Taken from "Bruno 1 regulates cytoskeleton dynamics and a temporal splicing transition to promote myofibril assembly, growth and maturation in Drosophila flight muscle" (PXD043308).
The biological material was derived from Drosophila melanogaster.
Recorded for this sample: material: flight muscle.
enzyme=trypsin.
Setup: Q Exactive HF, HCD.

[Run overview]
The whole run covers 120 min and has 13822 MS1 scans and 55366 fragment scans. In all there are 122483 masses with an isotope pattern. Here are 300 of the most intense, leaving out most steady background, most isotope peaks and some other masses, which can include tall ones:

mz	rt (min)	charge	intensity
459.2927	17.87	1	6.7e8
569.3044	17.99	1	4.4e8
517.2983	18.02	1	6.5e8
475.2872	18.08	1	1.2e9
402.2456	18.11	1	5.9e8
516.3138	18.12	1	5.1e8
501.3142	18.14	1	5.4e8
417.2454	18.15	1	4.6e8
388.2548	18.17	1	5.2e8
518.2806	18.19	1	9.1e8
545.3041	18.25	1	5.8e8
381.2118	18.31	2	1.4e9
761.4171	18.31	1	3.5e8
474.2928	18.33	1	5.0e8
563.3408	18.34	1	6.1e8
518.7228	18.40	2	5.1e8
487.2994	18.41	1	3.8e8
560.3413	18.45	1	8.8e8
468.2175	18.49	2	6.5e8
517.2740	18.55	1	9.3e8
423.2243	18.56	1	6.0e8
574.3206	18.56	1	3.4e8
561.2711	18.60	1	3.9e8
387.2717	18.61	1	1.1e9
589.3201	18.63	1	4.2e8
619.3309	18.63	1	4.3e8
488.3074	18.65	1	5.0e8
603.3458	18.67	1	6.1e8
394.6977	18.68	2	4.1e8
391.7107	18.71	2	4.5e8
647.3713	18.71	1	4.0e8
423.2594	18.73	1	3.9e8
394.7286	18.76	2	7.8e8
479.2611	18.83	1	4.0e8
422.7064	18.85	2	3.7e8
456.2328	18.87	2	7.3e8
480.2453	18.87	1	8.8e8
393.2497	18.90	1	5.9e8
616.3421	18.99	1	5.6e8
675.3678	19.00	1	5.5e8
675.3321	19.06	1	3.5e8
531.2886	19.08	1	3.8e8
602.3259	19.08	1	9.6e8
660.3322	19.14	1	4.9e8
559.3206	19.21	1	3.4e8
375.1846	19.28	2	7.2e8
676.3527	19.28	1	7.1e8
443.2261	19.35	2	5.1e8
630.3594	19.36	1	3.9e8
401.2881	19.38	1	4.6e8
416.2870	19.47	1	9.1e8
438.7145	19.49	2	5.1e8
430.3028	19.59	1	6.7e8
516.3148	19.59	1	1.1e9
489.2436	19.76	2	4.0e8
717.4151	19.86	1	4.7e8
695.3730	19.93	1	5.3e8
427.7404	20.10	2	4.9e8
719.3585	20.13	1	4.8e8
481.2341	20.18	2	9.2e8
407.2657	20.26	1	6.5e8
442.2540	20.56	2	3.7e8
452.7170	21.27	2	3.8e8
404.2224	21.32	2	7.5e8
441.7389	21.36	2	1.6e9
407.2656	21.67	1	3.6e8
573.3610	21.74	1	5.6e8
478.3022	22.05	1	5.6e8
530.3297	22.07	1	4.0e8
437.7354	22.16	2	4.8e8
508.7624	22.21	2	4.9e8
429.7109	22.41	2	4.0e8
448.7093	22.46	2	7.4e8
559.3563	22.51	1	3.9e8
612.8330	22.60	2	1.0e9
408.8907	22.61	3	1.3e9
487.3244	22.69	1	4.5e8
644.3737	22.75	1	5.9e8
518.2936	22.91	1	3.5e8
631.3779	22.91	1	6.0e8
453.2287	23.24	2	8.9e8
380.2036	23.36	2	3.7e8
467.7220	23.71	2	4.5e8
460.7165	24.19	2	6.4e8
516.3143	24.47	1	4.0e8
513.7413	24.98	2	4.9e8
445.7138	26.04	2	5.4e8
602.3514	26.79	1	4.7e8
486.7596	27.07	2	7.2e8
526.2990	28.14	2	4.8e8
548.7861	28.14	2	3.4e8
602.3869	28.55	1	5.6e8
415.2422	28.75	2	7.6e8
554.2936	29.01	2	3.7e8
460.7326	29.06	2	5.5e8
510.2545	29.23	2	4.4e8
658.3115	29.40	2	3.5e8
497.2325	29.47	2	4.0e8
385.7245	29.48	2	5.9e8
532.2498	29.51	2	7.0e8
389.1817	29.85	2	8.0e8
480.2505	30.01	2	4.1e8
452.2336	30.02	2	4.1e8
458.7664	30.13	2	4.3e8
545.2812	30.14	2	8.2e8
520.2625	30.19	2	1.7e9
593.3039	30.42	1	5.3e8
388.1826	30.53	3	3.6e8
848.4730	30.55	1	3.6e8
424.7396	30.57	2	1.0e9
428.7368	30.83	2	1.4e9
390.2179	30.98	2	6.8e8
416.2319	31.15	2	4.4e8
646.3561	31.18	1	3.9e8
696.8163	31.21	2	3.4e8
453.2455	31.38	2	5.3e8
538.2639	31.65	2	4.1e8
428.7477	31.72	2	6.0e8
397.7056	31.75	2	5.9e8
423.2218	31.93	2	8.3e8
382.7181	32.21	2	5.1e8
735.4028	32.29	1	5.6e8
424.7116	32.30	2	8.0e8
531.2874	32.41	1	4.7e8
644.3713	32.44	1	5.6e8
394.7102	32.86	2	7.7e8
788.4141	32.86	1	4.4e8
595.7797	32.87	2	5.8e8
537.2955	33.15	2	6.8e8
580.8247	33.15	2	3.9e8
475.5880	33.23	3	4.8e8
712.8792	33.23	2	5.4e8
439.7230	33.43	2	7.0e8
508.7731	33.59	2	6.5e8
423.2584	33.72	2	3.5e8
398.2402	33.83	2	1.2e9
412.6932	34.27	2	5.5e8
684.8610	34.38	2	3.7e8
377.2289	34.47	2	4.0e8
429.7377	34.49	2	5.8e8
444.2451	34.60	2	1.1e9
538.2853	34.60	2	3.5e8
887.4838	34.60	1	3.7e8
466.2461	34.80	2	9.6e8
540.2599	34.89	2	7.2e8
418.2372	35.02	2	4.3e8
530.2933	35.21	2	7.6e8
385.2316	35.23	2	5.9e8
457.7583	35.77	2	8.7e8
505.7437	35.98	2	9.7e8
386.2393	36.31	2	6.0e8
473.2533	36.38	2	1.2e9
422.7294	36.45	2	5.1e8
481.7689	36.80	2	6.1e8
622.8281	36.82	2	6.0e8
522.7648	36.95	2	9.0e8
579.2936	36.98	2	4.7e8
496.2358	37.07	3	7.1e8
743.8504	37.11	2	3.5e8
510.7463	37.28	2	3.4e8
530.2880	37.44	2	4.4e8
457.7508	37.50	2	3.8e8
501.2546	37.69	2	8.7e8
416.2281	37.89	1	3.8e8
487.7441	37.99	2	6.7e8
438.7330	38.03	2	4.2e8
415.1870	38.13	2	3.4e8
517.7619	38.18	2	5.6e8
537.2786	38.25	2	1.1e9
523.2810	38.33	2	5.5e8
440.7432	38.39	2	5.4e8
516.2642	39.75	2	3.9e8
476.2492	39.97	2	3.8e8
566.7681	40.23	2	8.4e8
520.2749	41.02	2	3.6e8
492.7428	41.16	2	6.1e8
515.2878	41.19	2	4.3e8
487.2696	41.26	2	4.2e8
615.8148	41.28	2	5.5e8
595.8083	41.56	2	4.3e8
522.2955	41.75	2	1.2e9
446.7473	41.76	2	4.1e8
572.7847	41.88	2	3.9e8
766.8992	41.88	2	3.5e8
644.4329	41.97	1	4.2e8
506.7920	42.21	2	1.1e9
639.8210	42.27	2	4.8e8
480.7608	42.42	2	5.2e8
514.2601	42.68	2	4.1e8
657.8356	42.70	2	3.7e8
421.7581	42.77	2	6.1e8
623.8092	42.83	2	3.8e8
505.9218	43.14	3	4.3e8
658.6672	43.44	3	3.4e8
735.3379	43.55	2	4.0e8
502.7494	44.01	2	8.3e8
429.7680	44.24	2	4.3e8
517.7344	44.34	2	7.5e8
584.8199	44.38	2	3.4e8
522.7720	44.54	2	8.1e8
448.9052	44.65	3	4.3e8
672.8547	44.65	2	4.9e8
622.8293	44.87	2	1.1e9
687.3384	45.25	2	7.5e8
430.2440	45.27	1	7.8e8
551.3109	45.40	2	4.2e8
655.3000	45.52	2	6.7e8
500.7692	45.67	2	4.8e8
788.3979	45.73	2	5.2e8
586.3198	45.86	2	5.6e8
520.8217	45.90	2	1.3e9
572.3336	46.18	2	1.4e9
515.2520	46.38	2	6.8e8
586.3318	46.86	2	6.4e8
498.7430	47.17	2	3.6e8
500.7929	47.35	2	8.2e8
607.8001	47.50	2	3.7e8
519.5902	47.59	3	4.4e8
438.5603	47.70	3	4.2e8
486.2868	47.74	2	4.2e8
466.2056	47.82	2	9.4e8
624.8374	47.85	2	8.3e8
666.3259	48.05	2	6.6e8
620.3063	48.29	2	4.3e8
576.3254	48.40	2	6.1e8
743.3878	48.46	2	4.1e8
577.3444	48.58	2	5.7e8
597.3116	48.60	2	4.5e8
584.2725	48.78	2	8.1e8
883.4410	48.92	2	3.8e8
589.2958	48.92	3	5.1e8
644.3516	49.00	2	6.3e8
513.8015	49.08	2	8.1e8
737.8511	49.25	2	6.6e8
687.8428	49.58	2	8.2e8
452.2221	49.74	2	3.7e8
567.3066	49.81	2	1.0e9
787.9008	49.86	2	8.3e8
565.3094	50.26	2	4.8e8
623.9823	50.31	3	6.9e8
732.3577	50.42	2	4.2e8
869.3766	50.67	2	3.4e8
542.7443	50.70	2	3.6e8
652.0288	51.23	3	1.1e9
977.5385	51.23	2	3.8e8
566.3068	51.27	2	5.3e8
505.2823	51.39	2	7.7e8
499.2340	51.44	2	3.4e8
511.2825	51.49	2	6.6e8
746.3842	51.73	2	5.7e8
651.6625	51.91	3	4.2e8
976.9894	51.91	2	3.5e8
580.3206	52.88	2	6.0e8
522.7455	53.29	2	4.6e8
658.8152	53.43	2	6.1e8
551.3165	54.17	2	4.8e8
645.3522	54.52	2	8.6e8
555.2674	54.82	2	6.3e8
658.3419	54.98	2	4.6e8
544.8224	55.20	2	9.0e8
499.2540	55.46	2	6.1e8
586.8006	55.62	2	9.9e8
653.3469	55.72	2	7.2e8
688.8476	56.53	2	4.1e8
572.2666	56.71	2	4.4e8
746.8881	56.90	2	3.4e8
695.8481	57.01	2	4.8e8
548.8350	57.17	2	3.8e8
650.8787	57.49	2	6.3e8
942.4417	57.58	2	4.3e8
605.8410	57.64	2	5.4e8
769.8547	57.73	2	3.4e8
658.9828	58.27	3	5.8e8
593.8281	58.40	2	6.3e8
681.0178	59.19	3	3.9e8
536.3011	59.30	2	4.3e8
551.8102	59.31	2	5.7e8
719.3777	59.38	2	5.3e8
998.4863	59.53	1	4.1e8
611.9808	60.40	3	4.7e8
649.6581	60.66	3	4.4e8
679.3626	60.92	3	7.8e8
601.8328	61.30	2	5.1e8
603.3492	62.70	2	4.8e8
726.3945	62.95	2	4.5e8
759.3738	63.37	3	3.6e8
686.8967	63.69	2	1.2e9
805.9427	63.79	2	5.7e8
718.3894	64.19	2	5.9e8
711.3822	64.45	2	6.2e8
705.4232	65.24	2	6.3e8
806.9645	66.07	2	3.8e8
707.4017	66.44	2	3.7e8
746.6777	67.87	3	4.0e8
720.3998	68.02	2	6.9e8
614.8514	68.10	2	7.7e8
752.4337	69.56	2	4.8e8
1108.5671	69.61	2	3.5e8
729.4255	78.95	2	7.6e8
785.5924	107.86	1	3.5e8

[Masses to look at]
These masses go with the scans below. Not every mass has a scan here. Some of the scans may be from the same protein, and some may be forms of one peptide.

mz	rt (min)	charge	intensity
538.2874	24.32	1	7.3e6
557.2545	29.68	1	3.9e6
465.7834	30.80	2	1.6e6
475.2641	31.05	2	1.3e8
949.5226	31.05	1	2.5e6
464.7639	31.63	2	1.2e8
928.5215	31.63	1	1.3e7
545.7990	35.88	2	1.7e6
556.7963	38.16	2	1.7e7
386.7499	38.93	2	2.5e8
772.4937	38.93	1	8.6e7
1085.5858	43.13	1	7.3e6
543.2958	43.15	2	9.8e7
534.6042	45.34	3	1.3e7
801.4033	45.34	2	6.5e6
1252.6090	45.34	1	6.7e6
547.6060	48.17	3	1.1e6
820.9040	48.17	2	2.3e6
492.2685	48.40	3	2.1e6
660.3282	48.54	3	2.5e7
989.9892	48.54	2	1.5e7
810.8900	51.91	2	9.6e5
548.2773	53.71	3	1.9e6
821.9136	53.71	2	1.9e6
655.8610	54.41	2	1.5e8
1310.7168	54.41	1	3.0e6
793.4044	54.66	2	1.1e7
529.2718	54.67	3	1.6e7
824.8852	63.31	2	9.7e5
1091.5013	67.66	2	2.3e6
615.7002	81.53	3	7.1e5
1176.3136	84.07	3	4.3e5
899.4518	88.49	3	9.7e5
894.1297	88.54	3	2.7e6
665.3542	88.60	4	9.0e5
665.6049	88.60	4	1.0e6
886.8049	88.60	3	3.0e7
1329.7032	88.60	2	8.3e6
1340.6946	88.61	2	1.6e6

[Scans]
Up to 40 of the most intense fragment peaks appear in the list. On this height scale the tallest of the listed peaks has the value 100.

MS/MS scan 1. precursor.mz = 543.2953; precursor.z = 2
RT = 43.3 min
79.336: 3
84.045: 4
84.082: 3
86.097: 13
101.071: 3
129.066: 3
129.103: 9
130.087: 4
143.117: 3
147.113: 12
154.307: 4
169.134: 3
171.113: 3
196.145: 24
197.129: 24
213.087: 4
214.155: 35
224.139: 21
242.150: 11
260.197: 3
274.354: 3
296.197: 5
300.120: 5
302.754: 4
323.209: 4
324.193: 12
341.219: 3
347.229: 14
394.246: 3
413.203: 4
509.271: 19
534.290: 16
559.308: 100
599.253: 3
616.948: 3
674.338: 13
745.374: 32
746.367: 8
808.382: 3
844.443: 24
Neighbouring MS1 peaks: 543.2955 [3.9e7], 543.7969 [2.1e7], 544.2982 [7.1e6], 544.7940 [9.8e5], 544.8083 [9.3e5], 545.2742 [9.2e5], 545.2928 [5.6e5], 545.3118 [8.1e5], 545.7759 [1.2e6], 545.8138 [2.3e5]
Suggested sequence: QLVADPDSLK
Probability: 99%
Peak identities:
immonium Q-NH3 84.045
immonium K-NH3 84.082
immonium L/I 86.097
a1 101.071
y1-H2O 129.103
y1-NH3 130.087
VA-CO internal 143.117
y1 147.113
VA internal 171.113
DP internal 213.087
a2 214.155
b2-H2O 224.139
b2 242.150
y2 260.197
PDS internal 300.120
b3-H2O 323.209
b3-NH3 324.193
b3 341.219
y3 347.229
b4-H2O 394.246
PDSL internal 413.203
b5-H2O 509.271
p-H2O^2+ 534.290
y5 559.308
y6 674.338
y7 745.374
b8-H2O 808.382
y8 844.443

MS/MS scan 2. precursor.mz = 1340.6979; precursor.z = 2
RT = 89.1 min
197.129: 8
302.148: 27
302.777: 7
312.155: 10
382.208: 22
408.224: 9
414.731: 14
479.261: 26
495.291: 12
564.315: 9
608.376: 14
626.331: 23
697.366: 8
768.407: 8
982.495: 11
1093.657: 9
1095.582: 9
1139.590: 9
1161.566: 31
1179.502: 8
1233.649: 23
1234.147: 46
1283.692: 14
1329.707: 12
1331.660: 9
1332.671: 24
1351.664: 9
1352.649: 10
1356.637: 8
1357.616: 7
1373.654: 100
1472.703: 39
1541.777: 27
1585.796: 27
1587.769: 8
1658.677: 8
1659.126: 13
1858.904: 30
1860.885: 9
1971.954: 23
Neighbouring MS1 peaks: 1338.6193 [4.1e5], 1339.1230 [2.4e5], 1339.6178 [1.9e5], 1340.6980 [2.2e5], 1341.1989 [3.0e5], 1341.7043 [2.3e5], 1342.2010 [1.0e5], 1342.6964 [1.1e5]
Suggested sequence: DVPVGQLLC[Carbamidomethyl]IIVPDQGSVAAFANFK + a sodium ion in place of a proton (+21.982 Da) (site open)
Probability: 90%
Peak identities:
VP internal 197.129
b3 312.155
PVGQ internal 382.208
y3 408.224
y4 479.261
PVGQL internal 495.291
PVGQLL internal 608.376
y5 626.331
y6 697.366
y7 768.407
b9 982.495
b10 1095.582
y11 1139.590
y23^2+ 1233.649
y23^2+ iso1 1234.147
y13-NH3 1356.637
y13 1373.654
y14 1472.703
b14 1541.777
y15 1585.796
y17 1858.904

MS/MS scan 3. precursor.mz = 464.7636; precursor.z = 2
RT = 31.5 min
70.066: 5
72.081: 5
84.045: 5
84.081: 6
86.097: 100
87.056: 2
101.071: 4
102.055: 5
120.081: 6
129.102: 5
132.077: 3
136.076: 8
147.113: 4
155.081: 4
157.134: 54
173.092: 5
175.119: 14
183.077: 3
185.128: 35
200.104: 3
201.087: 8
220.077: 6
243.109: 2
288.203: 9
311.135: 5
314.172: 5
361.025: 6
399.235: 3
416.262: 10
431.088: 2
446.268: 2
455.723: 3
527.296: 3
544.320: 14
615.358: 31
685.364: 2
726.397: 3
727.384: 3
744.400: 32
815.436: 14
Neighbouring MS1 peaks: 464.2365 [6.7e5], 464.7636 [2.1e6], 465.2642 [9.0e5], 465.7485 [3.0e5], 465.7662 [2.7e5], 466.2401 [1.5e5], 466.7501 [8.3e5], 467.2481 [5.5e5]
Suggested sequence: LAEAQQLR
Probability: 99%
Peak identities:
immonium E-H2O 84.045
immonium L/I 86.097
immonium Q 101.071
immonium E 102.055
a2 157.134
AE-CO internal 173.092
y1 175.119
AE-H2O internal 183.077
b2 185.128
AQ internal 200.104
AE internal 201.087
y2 288.203
b3 314.172
y3-NH3 399.235
y3 416.262
y4-NH3 527.296
y4 544.320
y5 615.358
y6 744.400
y7 815.436

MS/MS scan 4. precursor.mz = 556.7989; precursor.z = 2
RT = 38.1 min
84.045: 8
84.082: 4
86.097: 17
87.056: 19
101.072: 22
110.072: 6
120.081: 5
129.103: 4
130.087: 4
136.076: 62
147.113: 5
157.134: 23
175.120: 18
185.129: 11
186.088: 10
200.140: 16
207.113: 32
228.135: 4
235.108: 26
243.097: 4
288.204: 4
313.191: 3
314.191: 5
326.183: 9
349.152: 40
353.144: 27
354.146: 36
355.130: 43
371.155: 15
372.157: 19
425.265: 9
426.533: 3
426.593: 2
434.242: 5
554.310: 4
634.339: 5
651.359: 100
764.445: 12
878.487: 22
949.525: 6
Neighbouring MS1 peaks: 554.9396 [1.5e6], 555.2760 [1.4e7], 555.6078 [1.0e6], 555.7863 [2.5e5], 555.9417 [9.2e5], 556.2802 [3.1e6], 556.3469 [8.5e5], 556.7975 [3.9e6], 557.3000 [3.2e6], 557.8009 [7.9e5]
Suggested sequence: YANLPEHIR
Probability: 99%
Peak identities:
immonium E-H2O 84.045
immonium L/I 86.097
immonium N 87.056
immonium H 110.072
immonium Y 136.076
y1 175.120
AN internal 186.088
NL-CO internal 200.140
a2 207.113
NL internal 228.135
b2 235.108
y2 288.204
y5^2+ 326.183
b3 349.152
y3 425.265
y4 554.310
y5-NH3 634.339
y5 651.359
y6 764.445
y7 878.487
y8 949.525

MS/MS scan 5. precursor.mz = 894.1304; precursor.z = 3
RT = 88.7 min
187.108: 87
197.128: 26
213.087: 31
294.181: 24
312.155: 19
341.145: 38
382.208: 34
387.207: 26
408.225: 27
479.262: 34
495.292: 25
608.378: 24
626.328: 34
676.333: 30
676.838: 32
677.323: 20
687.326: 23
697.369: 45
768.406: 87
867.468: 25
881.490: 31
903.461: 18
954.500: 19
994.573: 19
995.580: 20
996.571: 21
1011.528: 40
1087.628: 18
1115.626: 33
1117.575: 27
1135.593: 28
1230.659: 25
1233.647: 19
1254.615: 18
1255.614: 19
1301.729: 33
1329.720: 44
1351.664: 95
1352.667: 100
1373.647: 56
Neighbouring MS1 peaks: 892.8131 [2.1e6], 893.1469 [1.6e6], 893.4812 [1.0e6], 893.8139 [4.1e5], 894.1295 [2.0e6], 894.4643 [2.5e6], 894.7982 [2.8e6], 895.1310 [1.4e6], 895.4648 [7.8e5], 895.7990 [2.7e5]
Same neutral mass and time as scan 2, whose b3, y3, y4, y5, y6, y7, y13 and y23^2+ recur. So it is probably the same peptide, though this scan can't settle it alone.
Suggested sequence: no reliable match

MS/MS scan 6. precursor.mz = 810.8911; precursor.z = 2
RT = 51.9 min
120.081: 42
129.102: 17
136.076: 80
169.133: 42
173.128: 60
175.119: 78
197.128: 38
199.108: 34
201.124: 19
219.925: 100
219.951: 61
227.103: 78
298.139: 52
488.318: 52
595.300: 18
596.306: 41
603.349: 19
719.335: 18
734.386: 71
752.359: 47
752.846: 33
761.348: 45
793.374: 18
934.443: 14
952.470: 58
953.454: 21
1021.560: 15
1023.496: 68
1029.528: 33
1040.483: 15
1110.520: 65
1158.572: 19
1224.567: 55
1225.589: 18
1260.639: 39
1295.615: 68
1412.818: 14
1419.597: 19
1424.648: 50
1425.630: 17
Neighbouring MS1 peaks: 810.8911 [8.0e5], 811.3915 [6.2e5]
Suggested sequence: VPEANSAW[Dioxidation]MDTVIR
Probability: 90%
Peak identities:
a2 169.133
TV-CO internal 173.128
y1 175.119
b2 197.128
PE-CO internal 199.108
TV internal 201.124
PE internal 227.103
PEA internal 298.139
y4 488.318
y5 603.349
y6 734.386
y13-H2O^2+ 752.359
y13-NH3^2+ 752.846
y13^2+ 761.348
y7-H2O 934.443
y7 952.470
y8 1023.496
y9 1110.520
y10 1224.567
y11 1295.615
y12 1424.648

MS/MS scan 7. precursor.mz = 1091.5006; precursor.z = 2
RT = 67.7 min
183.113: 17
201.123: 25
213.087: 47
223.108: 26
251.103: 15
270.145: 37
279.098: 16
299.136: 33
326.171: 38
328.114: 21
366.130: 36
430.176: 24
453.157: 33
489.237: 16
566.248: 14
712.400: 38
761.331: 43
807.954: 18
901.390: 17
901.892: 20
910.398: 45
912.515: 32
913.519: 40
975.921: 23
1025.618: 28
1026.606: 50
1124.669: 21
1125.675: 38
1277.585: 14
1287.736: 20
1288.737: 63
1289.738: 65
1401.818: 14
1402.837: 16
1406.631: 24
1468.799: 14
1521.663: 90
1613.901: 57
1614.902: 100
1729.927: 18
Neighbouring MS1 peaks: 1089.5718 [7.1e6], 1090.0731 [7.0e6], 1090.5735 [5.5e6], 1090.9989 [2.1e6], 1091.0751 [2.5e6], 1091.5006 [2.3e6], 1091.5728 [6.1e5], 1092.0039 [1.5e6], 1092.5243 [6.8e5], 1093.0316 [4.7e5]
Suggested sequence: WLQHFRDYMEDPSNMVL as its M+1 isotope
Probability: 85%
Peak identities:
PSN internal 299.136
PSNM internal 430.176
b11^2+ 761.331
b14-H2O^2+ 901.390
b14-NH3^2+ 901.892
b14^2+ 910.398
b15^2+ 975.921
b9 1277.585
b10 1406.631
b11 1521.663

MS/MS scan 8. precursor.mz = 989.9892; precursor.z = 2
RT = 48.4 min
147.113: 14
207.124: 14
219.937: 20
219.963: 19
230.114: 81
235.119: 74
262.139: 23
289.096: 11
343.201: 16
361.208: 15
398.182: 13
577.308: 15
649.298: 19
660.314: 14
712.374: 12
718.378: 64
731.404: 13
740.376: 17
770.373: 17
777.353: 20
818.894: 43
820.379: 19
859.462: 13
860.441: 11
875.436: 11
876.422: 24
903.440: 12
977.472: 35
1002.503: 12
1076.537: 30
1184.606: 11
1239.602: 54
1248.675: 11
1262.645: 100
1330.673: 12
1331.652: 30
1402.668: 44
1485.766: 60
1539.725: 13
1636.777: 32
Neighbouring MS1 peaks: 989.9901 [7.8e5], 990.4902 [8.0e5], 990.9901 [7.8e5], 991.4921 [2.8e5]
Suggested sequence: TQLPHYYVTVQC[Carbamidomethyl]QVDK
Probability: 99%
Peak identities:
y1 147.113
PH-CO internal 207.124
b2 230.114
PH internal 235.119
y2 262.139
QC[Carbamidomethyl] internal 289.096
b3 343.201
y3 361.208
PHY internal 398.182
b5 577.308
y5 649.298
PHYYV internal 660.314
a6 712.374
b6 740.376
y12^2+ 770.373
y6 777.353
y13^2+ 818.894
y14^2+ 875.436
y7 876.422
b7 903.440
y8 977.472
b8 1002.503
y9 1076.537
b10-H2O 1184.606
y10 1239.602
b11 1330.673
y11 1402.668
y12 1539.725
y13 1636.777

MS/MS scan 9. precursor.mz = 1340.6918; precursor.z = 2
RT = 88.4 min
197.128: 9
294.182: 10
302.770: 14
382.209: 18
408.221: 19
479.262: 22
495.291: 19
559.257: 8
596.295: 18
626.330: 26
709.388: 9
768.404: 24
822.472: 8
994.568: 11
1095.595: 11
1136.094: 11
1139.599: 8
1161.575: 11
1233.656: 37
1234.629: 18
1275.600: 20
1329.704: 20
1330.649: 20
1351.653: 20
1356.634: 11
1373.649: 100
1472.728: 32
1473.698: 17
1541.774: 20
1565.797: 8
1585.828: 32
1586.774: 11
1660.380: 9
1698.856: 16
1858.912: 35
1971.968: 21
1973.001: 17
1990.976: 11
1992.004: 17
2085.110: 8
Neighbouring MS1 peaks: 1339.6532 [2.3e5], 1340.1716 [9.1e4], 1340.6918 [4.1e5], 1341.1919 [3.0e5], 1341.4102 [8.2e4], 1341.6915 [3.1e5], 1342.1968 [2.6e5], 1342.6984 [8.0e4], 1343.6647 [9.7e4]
Same precursor as scan 2. Recurring here: scan 2's y5, y7, y11, y13, y14, y15, y17 and y23^2+.
Suggested sequence: DVPVGQLLC[Carbamidomethyl]IIVPDQGSVAAFANFK + a sodium ion in place of a proton (+21.982 Da) (site open)
Probability: 90%
Peak identities:
VP internal 197.128
y2 294.182
PVGQ internal 382.209
y3 408.221
y4 479.262
PVGQL internal 495.291
b6 596.295
y5 626.330
b7 709.388
y7 768.404
b8 822.472
b10 1095.595
y11 1139.599
y23^2+ 1233.656
y13-NH3 1356.634
y13 1373.649
y14 1472.728
b14 1541.774
y15 1585.828
y16 1698.856
y17 1858.912
y18 1971.968
y19 2085.110

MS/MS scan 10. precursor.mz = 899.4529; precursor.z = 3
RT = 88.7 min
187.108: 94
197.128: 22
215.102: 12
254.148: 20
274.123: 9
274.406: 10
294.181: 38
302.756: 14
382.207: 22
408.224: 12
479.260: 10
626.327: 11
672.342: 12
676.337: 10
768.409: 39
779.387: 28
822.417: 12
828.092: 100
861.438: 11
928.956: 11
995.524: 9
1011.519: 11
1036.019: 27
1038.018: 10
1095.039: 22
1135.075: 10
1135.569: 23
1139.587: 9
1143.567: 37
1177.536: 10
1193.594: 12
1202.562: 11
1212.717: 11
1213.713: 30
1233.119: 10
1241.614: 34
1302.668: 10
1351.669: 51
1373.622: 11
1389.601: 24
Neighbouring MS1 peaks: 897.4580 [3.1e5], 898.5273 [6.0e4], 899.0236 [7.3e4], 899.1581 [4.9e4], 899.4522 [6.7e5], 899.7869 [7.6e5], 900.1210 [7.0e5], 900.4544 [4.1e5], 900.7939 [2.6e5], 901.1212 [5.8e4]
Suggested sequence: DVPVGQLLC[Carbamidomethyl]IIVPDQGSVAAFANFK plus a calcium ion in place of two protons (+37.947 Da), site not determined
Probability: 40%
Peak identities:
a2 187.108
VP internal 197.128
b2 215.102
PVG internal 254.148
LC[Carbamidomethyl] internal 274.123
y2 294.181
PVGQ internal 382.207
y3 408.224
y4 479.260
y5 626.327
y7 768.409
y10 1011.519
y11 1139.587
y21^2+ 1143.567
y23-NH3^2+ 1233.119
y23^2+ 1241.614
y13 1389.601

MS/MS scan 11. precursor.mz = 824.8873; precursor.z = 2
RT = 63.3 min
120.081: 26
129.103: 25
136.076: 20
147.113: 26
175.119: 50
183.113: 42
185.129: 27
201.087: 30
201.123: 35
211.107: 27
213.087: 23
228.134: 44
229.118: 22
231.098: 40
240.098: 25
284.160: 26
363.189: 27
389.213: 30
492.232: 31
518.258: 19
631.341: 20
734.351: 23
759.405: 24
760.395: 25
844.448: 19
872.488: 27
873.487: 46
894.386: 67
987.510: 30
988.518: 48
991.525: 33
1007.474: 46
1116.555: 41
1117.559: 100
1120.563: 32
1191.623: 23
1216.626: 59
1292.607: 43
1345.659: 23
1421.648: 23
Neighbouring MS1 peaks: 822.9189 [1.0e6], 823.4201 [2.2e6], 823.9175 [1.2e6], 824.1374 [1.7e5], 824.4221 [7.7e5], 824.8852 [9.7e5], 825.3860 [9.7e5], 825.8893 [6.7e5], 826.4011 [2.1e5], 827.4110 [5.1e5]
Suggested sequence: LNEGDLLC[Carbamidomethyl]EIETDK
Probability: 99%
Peak identities:
y1-H2O 129.103
y1 147.113
b2-NH3 211.107
b2 228.134
y3 363.189
y4 492.232
y6 734.351
y7 894.386
y8 1007.474
y9 1120.563
y11 1292.607
y12 1421.648
Probable second peptide in the scan: LSTEVEDLQLEVDR [z=2] - y1 175.119, b2 201.123, y3 389.213, y4 518.258, y5 631.341, y6 759.405, y7 872.488, y8 987.510, y9 1116.555

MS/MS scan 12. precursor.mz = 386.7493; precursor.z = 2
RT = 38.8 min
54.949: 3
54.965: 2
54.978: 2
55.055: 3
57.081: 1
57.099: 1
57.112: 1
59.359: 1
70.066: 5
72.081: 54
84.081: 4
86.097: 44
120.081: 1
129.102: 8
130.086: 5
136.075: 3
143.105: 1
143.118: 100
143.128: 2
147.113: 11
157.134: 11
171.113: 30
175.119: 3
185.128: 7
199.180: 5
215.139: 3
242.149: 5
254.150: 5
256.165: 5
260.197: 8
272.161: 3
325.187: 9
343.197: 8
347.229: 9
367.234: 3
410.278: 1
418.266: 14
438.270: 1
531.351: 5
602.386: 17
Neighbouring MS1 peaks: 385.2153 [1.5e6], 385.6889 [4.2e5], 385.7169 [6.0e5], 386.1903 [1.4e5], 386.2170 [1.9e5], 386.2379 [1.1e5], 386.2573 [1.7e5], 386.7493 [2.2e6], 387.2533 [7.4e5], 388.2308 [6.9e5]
Suggested sequence: AVAIASLK
Probability: 99%
Peak identities:
immonium V 72.081
immonium K-NH3 84.081
immonium L/I 86.097
y1-H2O 129.102
y1-NH3 130.086
a2 143.118
y1 147.113
AI-CO internal 157.134
b2 171.113
AI internal 185.128
b3 242.149
IAS-H2O internal 254.150
AIA internal 256.165
y2 260.197
IAS internal 272.161
AIAS internal 343.197
y3 347.229
y4 418.266
y5 531.351
y6 602.386

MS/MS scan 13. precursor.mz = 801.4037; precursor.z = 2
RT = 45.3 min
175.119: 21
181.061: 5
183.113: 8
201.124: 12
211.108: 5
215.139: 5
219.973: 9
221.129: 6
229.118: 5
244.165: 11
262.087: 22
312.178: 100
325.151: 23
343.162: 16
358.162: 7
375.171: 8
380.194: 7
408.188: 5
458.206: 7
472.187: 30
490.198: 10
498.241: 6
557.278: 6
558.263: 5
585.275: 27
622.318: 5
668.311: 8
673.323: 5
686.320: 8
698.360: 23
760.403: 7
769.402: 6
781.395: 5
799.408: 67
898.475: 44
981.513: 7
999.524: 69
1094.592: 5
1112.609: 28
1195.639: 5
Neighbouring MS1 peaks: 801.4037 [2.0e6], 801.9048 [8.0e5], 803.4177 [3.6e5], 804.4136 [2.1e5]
Suggested sequence: EVNM[Oxidation]LTVTLSADHR
Probability: 99%
Peak identities:
y1 175.119
a2 201.124
b2-H2O 211.108
LT internal 215.139
b2 229.118
NM[Oxidation] internal 262.087
y2 312.178
b3-H2O 325.151
b3 343.162
NM[Oxidation]L internal 375.171
b4-H2O 472.187
b4 490.198
y4 498.241
y5 585.275
b6-H2O 686.320
y6 698.360
p-CH4SO^2+ 769.402
y7-H2O 781.395
y7 799.408
y8 898.475
y9-H2O 981.513
y9 999.524
y10-H2O 1094.592
y10 1112.609
y11-CH4SO 1195.639

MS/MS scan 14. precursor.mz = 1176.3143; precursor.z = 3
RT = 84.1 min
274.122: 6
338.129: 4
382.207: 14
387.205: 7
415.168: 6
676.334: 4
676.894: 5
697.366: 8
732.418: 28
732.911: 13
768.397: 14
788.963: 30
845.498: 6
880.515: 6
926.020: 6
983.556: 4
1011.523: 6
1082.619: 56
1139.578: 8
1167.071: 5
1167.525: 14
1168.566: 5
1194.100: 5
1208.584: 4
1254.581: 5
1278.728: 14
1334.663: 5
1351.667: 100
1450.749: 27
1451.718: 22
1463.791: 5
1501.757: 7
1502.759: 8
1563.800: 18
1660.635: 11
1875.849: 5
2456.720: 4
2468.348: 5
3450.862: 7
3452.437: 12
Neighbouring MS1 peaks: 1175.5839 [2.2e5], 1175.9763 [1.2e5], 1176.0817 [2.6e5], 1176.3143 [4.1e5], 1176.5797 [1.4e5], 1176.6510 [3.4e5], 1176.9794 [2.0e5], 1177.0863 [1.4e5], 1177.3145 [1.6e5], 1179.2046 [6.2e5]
Suggested sequence: ILIQGGTK[Carboxymethyl]DVPVGQLLC[Carbamidomethyl]IIVPDQGSVAAFANFK
Probability: 30%
Peak identities:
LC[Carbamidomethyl] internal 274.122
PVGQ internal 382.207
LLC[Carbamidomethyl] internal 387.205
y13^2+ 676.334
y6 697.366
b14^2+ 732.911
y7 768.397
b17^2+ 926.020
y10 1011.523
y11 1139.578
y13-NH3 1334.663
y13 1351.667
y14 1450.749
y28^2+ 1501.757
y15 1563.800

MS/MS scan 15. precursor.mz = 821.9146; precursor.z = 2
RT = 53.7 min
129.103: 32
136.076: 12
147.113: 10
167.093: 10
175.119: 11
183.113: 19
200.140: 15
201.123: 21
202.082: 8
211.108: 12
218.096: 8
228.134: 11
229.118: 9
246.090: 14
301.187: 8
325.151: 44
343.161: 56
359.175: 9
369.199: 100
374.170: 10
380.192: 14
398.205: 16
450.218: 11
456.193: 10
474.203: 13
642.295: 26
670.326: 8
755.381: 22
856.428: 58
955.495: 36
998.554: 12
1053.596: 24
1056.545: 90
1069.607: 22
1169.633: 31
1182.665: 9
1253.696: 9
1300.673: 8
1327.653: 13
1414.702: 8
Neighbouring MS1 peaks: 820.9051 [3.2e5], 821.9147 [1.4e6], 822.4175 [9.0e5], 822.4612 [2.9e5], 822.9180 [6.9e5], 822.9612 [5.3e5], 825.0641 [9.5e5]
Compared with scan 13, this peptide measures about 41.02 Da heavier. Shared peaks include scan 13's b2, b3 and y1.
Suggested sequence: EVNMLTVTLSADH[Carbamidomethyl]R
Probability: 90%
Peak identities:
y1 175.119
a2 201.123
b2-H2O 211.108
NM-CO internal 218.096
b2 229.118
NM internal 246.090
b3-H2O 325.151
b3 343.161
NML internal 359.175
y2 369.199
b4-H2O 456.193
b4 474.203
y5 642.295
b6-H2O 670.326
y6 755.381
y7 856.428
y8 955.495
y9 1056.545
y10 1169.633
y11 1300.673
y12 1414.702

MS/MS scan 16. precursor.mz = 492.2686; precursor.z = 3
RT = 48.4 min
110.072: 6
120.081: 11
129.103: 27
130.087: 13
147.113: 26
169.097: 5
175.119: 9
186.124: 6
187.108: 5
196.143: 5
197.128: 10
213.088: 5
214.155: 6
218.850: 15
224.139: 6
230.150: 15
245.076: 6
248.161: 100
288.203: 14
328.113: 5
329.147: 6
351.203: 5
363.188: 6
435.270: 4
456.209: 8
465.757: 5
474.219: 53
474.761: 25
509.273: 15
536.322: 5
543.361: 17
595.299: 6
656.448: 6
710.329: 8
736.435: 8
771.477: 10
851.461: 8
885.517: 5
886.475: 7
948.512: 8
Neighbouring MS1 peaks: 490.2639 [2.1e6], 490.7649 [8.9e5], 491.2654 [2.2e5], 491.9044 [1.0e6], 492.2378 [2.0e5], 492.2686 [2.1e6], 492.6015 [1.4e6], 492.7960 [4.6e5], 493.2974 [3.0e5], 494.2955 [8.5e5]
Compared with scan 1, this peptide measures about 389.21 Da heavier. The peaks in common include scan 1's y1. Moved by the same mass: that scan's y3 to 736.435 (y6 here), y5 to 948.512 (y8 here).
Suggested sequence: QLVADPDSLK[Carbamidomethyl]GFK
Probability: 75%
Peak identities:
immonium F 120.081
y1-H2O 129.103
y1-NH3 130.087
y1 147.113
a2 214.155
b2-H2O 224.139
DPD internal 328.113
y3 351.203
y8-H2O^2+ 465.757
y8^2+ 474.761
b5-H2O 509.273
y4 536.322
y6 736.435
y7 851.461
y8 948.512

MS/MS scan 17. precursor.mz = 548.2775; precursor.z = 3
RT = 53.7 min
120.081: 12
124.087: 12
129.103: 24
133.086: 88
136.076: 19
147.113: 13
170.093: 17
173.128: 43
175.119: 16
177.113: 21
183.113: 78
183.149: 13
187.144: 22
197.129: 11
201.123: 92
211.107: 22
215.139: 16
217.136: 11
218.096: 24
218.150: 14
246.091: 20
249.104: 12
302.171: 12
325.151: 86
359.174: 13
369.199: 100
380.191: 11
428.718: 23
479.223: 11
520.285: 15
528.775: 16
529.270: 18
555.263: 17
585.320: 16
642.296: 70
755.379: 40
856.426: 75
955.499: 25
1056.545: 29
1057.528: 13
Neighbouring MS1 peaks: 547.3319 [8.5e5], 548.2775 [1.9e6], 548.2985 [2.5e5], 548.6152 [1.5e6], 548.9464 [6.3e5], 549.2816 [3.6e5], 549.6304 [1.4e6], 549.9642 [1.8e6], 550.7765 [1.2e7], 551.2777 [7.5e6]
Same neutral mass as scan 15, at another charge and at about the same time. The peaks in common include scan 15's y1, y2, y5, y6, y7, y8 and y9.
Suggested sequence: EVNMLTVTLSADH[Carbamidomethyl]R
Probability: 90%
Peak identities:
y1 175.119
LT-CO internal 187.144
LT-H2O internal 197.129
a2 201.123
b2-H2O 211.107
LT internal 215.139
NM-CO internal 218.096
NM internal 246.091
TVT internal 302.171
b3-H2O 325.151
NML internal 359.174
y2 369.199
y7^2+ 428.718
y9^2+ 528.775
y4 555.263
y10^2+ 585.320
y5 642.296
y6 755.379
y7 856.426
y8 955.499
y9 1056.545

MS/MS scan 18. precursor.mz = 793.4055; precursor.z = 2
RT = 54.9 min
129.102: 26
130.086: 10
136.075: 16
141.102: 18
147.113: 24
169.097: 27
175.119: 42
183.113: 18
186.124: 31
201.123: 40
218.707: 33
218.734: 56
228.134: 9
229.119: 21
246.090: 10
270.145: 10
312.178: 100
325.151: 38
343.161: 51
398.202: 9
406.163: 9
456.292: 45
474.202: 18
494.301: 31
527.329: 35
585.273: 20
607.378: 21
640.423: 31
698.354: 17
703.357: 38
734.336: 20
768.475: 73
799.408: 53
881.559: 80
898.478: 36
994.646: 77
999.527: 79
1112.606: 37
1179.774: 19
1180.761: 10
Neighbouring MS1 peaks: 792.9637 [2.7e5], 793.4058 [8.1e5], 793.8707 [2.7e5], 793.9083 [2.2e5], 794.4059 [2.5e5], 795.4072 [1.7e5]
Compared with scan 17, the neutral mass is about 57.01 Da lighter. Recurring here: that scan's y1. Shifted by that mass: that scan's y2 to 312.178, y5 to 585.273, y6 to 698.354, y7 to 799.408, y8 to 898.478.
Suggested sequence: EVNMLTVTLSADHR
Probability: 99%
Peak identities:
y1 175.119
a2 201.123
b2 229.119
NM internal 246.090
y2 312.178
b3-H2O 325.151
b3 343.161
b4 474.202
y5 585.273
y6 698.354
y7 799.408
y8 898.478
y9 999.527
y10 1112.606

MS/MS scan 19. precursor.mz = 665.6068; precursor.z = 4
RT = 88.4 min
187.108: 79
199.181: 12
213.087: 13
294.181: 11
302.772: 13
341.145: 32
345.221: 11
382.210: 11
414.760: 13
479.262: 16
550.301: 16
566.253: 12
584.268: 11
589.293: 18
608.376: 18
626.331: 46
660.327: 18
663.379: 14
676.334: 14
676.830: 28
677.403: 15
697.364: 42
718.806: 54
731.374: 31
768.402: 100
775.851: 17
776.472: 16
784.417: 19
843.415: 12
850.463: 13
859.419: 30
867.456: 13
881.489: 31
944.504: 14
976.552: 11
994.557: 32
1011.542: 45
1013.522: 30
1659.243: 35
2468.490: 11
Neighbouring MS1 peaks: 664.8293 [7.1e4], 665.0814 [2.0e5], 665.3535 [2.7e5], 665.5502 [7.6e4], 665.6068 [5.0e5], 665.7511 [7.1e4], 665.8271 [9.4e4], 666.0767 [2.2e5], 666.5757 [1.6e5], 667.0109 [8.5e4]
Suggested sequence: DVPVGQLLC[Carbamidomethyl]IIVPDQGSVAAFANFK as its M+1 isotope
Probability: 90%
Peak identities:
a2 187.108
y2 294.181
PDQ internal 341.145
PVGQ internal 382.210
y4 479.262
PDQGSV internal 584.268
PVGQLL internal 608.376
y5 626.331
y13^2+ 676.334
y13^2+ iso1 676.830
y6 697.364
y7 768.402

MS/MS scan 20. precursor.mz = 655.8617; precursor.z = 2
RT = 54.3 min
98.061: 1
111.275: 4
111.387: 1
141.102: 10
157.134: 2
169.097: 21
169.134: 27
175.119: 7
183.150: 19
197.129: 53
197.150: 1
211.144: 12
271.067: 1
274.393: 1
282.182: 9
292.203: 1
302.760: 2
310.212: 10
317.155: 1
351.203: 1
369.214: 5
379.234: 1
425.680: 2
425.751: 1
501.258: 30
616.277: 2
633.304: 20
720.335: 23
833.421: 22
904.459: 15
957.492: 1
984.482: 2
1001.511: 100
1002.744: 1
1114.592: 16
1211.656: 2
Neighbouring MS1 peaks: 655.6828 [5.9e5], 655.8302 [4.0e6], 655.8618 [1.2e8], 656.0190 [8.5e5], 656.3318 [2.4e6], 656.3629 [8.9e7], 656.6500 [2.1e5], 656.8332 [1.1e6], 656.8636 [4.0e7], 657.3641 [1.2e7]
Suggested sequence: VPLPALSPTMER
Probability: 99%
Peak identities:
PA-CO internal 141.102
PA internal 169.097
a2 169.134
y1 175.119
PL-CO internal 183.150
b2 197.129
PL internal 211.144
LPA internal 282.182
b3-H2O 292.203
b3 310.212
PALS internal 369.214
PLPA internal 379.234
y9^2+ 501.258
y5-NH3 616.277
y5 633.304
y6 720.335
y7 833.421
y8 904.459
y9-NH3 984.482
y9 1001.511
y10 1114.592
y11 1211.656

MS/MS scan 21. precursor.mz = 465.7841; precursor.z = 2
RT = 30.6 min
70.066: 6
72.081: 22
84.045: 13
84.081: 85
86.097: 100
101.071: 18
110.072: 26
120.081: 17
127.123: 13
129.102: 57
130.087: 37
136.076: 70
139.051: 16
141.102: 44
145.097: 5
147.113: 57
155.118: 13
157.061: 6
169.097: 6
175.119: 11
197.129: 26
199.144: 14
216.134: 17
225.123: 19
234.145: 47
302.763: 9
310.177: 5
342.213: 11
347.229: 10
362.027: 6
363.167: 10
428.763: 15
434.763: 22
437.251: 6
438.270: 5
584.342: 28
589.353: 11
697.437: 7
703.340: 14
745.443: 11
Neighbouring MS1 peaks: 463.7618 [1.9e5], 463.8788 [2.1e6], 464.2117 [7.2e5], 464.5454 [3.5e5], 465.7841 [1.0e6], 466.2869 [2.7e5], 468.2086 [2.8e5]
Suggested sequence: K[Carbamidomethyl]GVLEISK
Probability: 60%
Competing matches: [Carbamidomethyl]-KGVLEISK (confidence 10%)
Too few site-determining ions to place the modification firmly.
Peak identities (top candidate):
immonium V 72.081
immonium E-H2O 84.045
immonium K-NH3 84.081
immonium L/I 86.097
y1-H2O 129.102
y1-NH3 130.087
y1 147.113
y2-H2O 216.134
y2 234.145
b3 342.213
y3 347.229
b4-NH3 438.270
b5 584.342
y5 589.353
y7 745.443

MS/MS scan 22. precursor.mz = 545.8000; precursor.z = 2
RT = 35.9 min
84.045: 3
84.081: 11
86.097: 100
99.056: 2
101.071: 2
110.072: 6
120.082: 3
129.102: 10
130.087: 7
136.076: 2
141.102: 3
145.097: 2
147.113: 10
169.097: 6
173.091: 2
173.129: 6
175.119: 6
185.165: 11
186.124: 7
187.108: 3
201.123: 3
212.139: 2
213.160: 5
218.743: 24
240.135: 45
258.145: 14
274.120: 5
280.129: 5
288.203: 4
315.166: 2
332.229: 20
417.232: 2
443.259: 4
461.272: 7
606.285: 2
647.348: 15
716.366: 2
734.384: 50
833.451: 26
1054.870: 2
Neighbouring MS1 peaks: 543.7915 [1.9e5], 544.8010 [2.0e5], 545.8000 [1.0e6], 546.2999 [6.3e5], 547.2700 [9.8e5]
Suggested sequence: GSIVSWEK[Carbamidomethyl]K
Probability: 75%
Peak identities:
immonium E-H2O 84.045
immonium K-NH3 84.081
immonium L/I 86.097
y1-H2O 129.102
y1-NH3 130.087
y1 147.113
VS-H2O internal 169.097
SI-CO internal 173.129
IV-CO internal 185.165
VS internal 187.108
SI internal 201.123
IV internal 213.160
b3-H2O 240.135
b3 258.145
SW internal 274.120
EK[Carbamidomethyl] internal 315.166
y2 332.229
y6^2+ 417.232
y3-H2O 443.259
y3 461.272
y4 647.348
y5-H2O 716.366
y5 734.384
y6 833.451

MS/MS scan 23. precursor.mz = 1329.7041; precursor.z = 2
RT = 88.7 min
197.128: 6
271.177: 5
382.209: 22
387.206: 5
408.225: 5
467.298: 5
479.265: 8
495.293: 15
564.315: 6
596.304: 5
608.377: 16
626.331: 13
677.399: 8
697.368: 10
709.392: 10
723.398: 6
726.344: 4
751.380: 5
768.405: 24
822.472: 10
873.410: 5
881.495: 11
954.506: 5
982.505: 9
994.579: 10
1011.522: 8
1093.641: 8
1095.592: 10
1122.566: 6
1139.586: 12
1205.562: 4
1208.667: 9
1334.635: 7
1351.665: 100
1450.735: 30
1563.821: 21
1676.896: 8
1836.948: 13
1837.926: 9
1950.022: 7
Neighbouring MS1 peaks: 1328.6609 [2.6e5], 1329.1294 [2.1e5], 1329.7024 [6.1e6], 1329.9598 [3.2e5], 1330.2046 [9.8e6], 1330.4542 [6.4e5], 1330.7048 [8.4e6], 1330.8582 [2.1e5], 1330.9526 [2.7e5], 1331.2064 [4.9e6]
Compared with scan 9, this peptide measures about 21.98 Da lighter. The peaks in common include that scan's b7, b8, b10, y3, y4, y5, y7 and y11. Moved by the same mass: scan 9's y13 to 1351.665, y14 to 1450.735, y15 to 1563.821, y16 to 1676.896, y17 to 1836.948.
Suggested sequence: DVPVGQLLC[Carbamidomethyl]IIVPDQGSVAAFANFK
Probability: 99%
Peak identities:
VP internal 197.128
PVGQ internal 382.209
LLC[Carbamidomethyl] internal 387.206
y3 408.225
y4 479.265
PVGQL internal 495.293
b6 596.304
PVGQLL internal 608.377
y5 626.331
y6 697.368
b7 709.392
y7-NH3 751.380
y7 768.405
b8 822.472
y9 954.506
b9 982.505
y10 1011.522
b10 1095.592
y11-NH3 1122.566
y11 1139.586
b11 1208.667
y13-NH3 1334.635
y13 1351.665
y14 1450.735
y15 1563.821
y16 1676.896
y17 1836.948
y18 1950.022

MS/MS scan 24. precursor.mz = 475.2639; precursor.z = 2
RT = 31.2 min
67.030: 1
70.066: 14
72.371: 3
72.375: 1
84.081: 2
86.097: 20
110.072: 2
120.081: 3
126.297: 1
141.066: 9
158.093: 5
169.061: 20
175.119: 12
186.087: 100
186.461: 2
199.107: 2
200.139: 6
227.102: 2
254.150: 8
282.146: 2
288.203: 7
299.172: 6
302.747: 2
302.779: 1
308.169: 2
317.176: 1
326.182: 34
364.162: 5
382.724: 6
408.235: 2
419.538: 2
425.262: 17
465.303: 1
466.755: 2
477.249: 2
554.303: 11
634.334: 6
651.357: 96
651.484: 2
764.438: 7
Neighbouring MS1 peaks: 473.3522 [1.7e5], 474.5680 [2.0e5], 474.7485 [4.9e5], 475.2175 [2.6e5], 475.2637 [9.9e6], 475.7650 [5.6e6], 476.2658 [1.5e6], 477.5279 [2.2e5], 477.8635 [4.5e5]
Against scan 4, the neutral mass is about 163.07 Da lighter. The peaks in common include scan 4's y1, y2, y3, y4, y5, y5^2+ and y6. Shifted by that mass: scan 4's b3 to 186.087 (b2 here).
Suggested sequence: ANLPEHIR
Probability: 99%
Peak identities:
immonium P 70.066
immonium L/I 86.097
immonium H 110.072
a2 158.093
b2-NH3 169.061
y1 175.119
b2 186.087
PE-CO internal 199.107
PE internal 227.102
b3-NH3 282.146
y2 288.203
b3 299.172
y5-H2O^2+ 317.176
y5^2+ 326.182
PEH internal 364.162
y6^2+ 382.724
y3-NH3 408.235
y3 425.262
p-NH3^2+ 466.755
LPEH internal 477.249
y4 554.303
y5-NH3 634.334
y5 651.357
y6 764.438

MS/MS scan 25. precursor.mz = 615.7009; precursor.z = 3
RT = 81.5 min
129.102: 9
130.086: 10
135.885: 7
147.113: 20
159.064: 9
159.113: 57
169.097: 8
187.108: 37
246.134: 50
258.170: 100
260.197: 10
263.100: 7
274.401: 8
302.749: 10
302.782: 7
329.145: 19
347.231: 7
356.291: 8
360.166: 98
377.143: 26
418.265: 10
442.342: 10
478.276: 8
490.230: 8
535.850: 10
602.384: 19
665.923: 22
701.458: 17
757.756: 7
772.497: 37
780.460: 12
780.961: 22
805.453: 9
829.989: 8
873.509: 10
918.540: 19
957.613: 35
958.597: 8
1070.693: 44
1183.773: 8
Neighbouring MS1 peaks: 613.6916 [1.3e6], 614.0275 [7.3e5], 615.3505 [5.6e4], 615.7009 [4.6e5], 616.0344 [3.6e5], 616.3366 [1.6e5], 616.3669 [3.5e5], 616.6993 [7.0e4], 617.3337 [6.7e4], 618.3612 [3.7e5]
Relative to scan 12, the neutral mass is about 1072.60 Da heavier. Recurring here: that scan's y1, y2, y3, y4 and y6.
Suggested sequence: VSVNDFIIK[Carbamidomethyl]AVAIASLK
Probability: 90%
Peak identities:
y1-H2O 129.102
y1-NH3 130.086
y1 147.113
a2 159.113
b2-H2O 169.097
b2 187.108
y2 260.197
VND internal 329.145
y3 347.231
NDF internal 377.143
y4 418.265
NDFI internal 490.230
y10^2+ 535.850
y6 602.384
y12^2+ 665.923
y7 701.458
y8 772.497
y14^2+ 780.460
y14^2+ iso1 780.961
y15^2+ 829.989
y16^2+ 873.509
y9 957.613
y10 1070.693
y11 1183.773

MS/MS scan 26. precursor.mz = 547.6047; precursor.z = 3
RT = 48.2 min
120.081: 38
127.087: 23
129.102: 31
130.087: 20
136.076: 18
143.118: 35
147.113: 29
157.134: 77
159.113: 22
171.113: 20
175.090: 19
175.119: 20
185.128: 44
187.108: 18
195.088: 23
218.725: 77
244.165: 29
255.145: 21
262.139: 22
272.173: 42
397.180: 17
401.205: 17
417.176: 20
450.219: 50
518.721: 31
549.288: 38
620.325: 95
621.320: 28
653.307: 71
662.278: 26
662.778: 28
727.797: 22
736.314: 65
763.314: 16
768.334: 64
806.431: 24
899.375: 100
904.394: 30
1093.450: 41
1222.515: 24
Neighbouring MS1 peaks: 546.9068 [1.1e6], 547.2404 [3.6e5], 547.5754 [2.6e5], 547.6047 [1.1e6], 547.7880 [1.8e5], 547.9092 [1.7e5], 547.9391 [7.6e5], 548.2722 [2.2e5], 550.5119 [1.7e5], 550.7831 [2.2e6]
Suggested sequence: KYDDVDVSVAVSTDK
Probability: 99%
Peak identities:
y1-H2O 129.102
y1-NH3 130.087
immonium Y 136.076
y1 147.113
y2 262.139
VDVS internal 401.205
y4 450.219
y5 549.288
y6 620.325
b6 736.314
y8 806.431
Probable second peptide in the scan: IAMTEGHMDSYMPR [z=3] - y1 175.119, b2 185.128, y2 272.173, y5 653.307, y6 768.334, y7 899.375, y9 1093.450

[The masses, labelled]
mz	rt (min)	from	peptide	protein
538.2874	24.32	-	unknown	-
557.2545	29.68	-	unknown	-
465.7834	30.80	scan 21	K[Carbamidomethyl]GVLEISK (uncertain)	Dlat, if the peptide is right
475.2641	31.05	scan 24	ANLPEHIR	Dlat
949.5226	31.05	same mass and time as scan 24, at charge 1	ANLPEHIR	Dlat
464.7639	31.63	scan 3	LAEAQQLR	Dlat
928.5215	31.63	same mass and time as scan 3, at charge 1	LAEAQQLR	Dlat
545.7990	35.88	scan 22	GSIVSWEK[Carbamidomethyl]K (uncertain)	Dlat, if the peptide is right
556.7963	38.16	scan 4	YANLPEHIR	Dlat
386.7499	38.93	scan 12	AVAIASLK	Dlat
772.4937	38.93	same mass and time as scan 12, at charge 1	AVAIASLK	Dlat
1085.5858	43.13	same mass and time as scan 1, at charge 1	QLVADPDSLK	Dlat
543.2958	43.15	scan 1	QLVADPDSLK	Dlat
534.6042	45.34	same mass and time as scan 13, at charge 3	EVNM[Oxidation]LTVTLSADHR	Dlat
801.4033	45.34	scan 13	EVNM[Oxidation]LTVTLSADHR	Dlat
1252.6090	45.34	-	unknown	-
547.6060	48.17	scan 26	KYDDVDVSVAVSTDK	Dlat
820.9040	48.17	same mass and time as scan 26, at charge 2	KYDDVDVSVAVSTDK	Dlat
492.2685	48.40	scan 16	QLVADPDSLK[Carbamidomethyl]GFK (uncertain)	Dlat, if the peptide is right
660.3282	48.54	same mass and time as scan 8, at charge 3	TQLPHYYVTVQC[Carbamidomethyl]QVDK	Dlat
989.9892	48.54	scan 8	TQLPHYYVTVQC[Carbamidomethyl]QVDK	Dlat
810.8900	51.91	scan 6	VPEANSAW[Dioxidation]MDTVIR	Dlat
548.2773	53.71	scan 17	EVNMLTVTLSADH[Carbamidomethyl]R	Dlat
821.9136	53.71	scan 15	EVNMLTVTLSADH[Carbamidomethyl]R	Dlat
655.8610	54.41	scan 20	VPLPALSPTMER	Dlat
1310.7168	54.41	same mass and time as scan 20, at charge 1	VPLPALSPTMER	Dlat
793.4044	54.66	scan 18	EVNMLTVTLSADHR	Dlat
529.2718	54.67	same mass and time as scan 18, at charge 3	EVNMLTVTLSADHR	Dlat
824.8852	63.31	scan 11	LNEGDLLC[Carbamidomethyl]EIETDK	Dlat
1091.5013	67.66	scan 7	WLQHFRDYMEDPSNMVL as its M+1 isotope	Dlat
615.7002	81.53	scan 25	VSVNDFIIK[Carbamidomethyl]AVAIASLK	Dlat
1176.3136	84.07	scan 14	ILIQGGTK[Carboxymethyl]DVPVGQLLC[Carbamidomethyl]IIVPDQGSVAAFANFK (only a guess)	Dlat, if the peptide is right
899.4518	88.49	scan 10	DVPVGQLLC[Carbamidomethyl]IIVPDQGSVAAFANFK, carrying a calcium ion in place of two protons (+37.947 Da) at an undetermined site (only a guess)	Dlat, if the peptide is right
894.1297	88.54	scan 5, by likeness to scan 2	DVPVGQLLC[Carbamidomethyl]IIVPDQGSVAAFANFK with a sodium ion in place of a proton (+21.982 Da) (unlocalised)	Dlat
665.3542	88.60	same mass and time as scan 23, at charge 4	DVPVGQLLC[Carbamidomethyl]IIVPDQGSVAAFANFK	Dlat
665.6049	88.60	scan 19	DVPVGQLLC[Carbamidomethyl]IIVPDQGSVAAFANFK as its M+1 isotope	Dlat
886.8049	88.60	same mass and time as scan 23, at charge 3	DVPVGQLLC[Carbamidomethyl]IIVPDQGSVAAFANFK	Dlat
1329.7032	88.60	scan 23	DVPVGQLLC[Carbamidomethyl]IIVPDQGSVAAFANFK	Dlat
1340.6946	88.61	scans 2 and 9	DVPVGQLLC[Carbamidomethyl]IIVPDQGSVAAFANFK, carrying a sodium ion in place of a proton (+21.982 Da) at an undetermined site	Dlat

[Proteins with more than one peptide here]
- Scans 1, 2, 3, 4, 6, 7, 8, 9, 11, 12, 13, 15, 17, 18, 19, 20, 23, 24, 25 and 26: 14 peptides of dihydrolipoyllysine-residue acetyltransferase (Dlat, Q9VM14). These scans cover residues 74-94, 108-121, 145-169, 234-241, 304-319, 338-383, 460-469, 473-486 and 496-512 of its 512 residues. Scans 10, 14, 16, 21 and 22 may belong here too.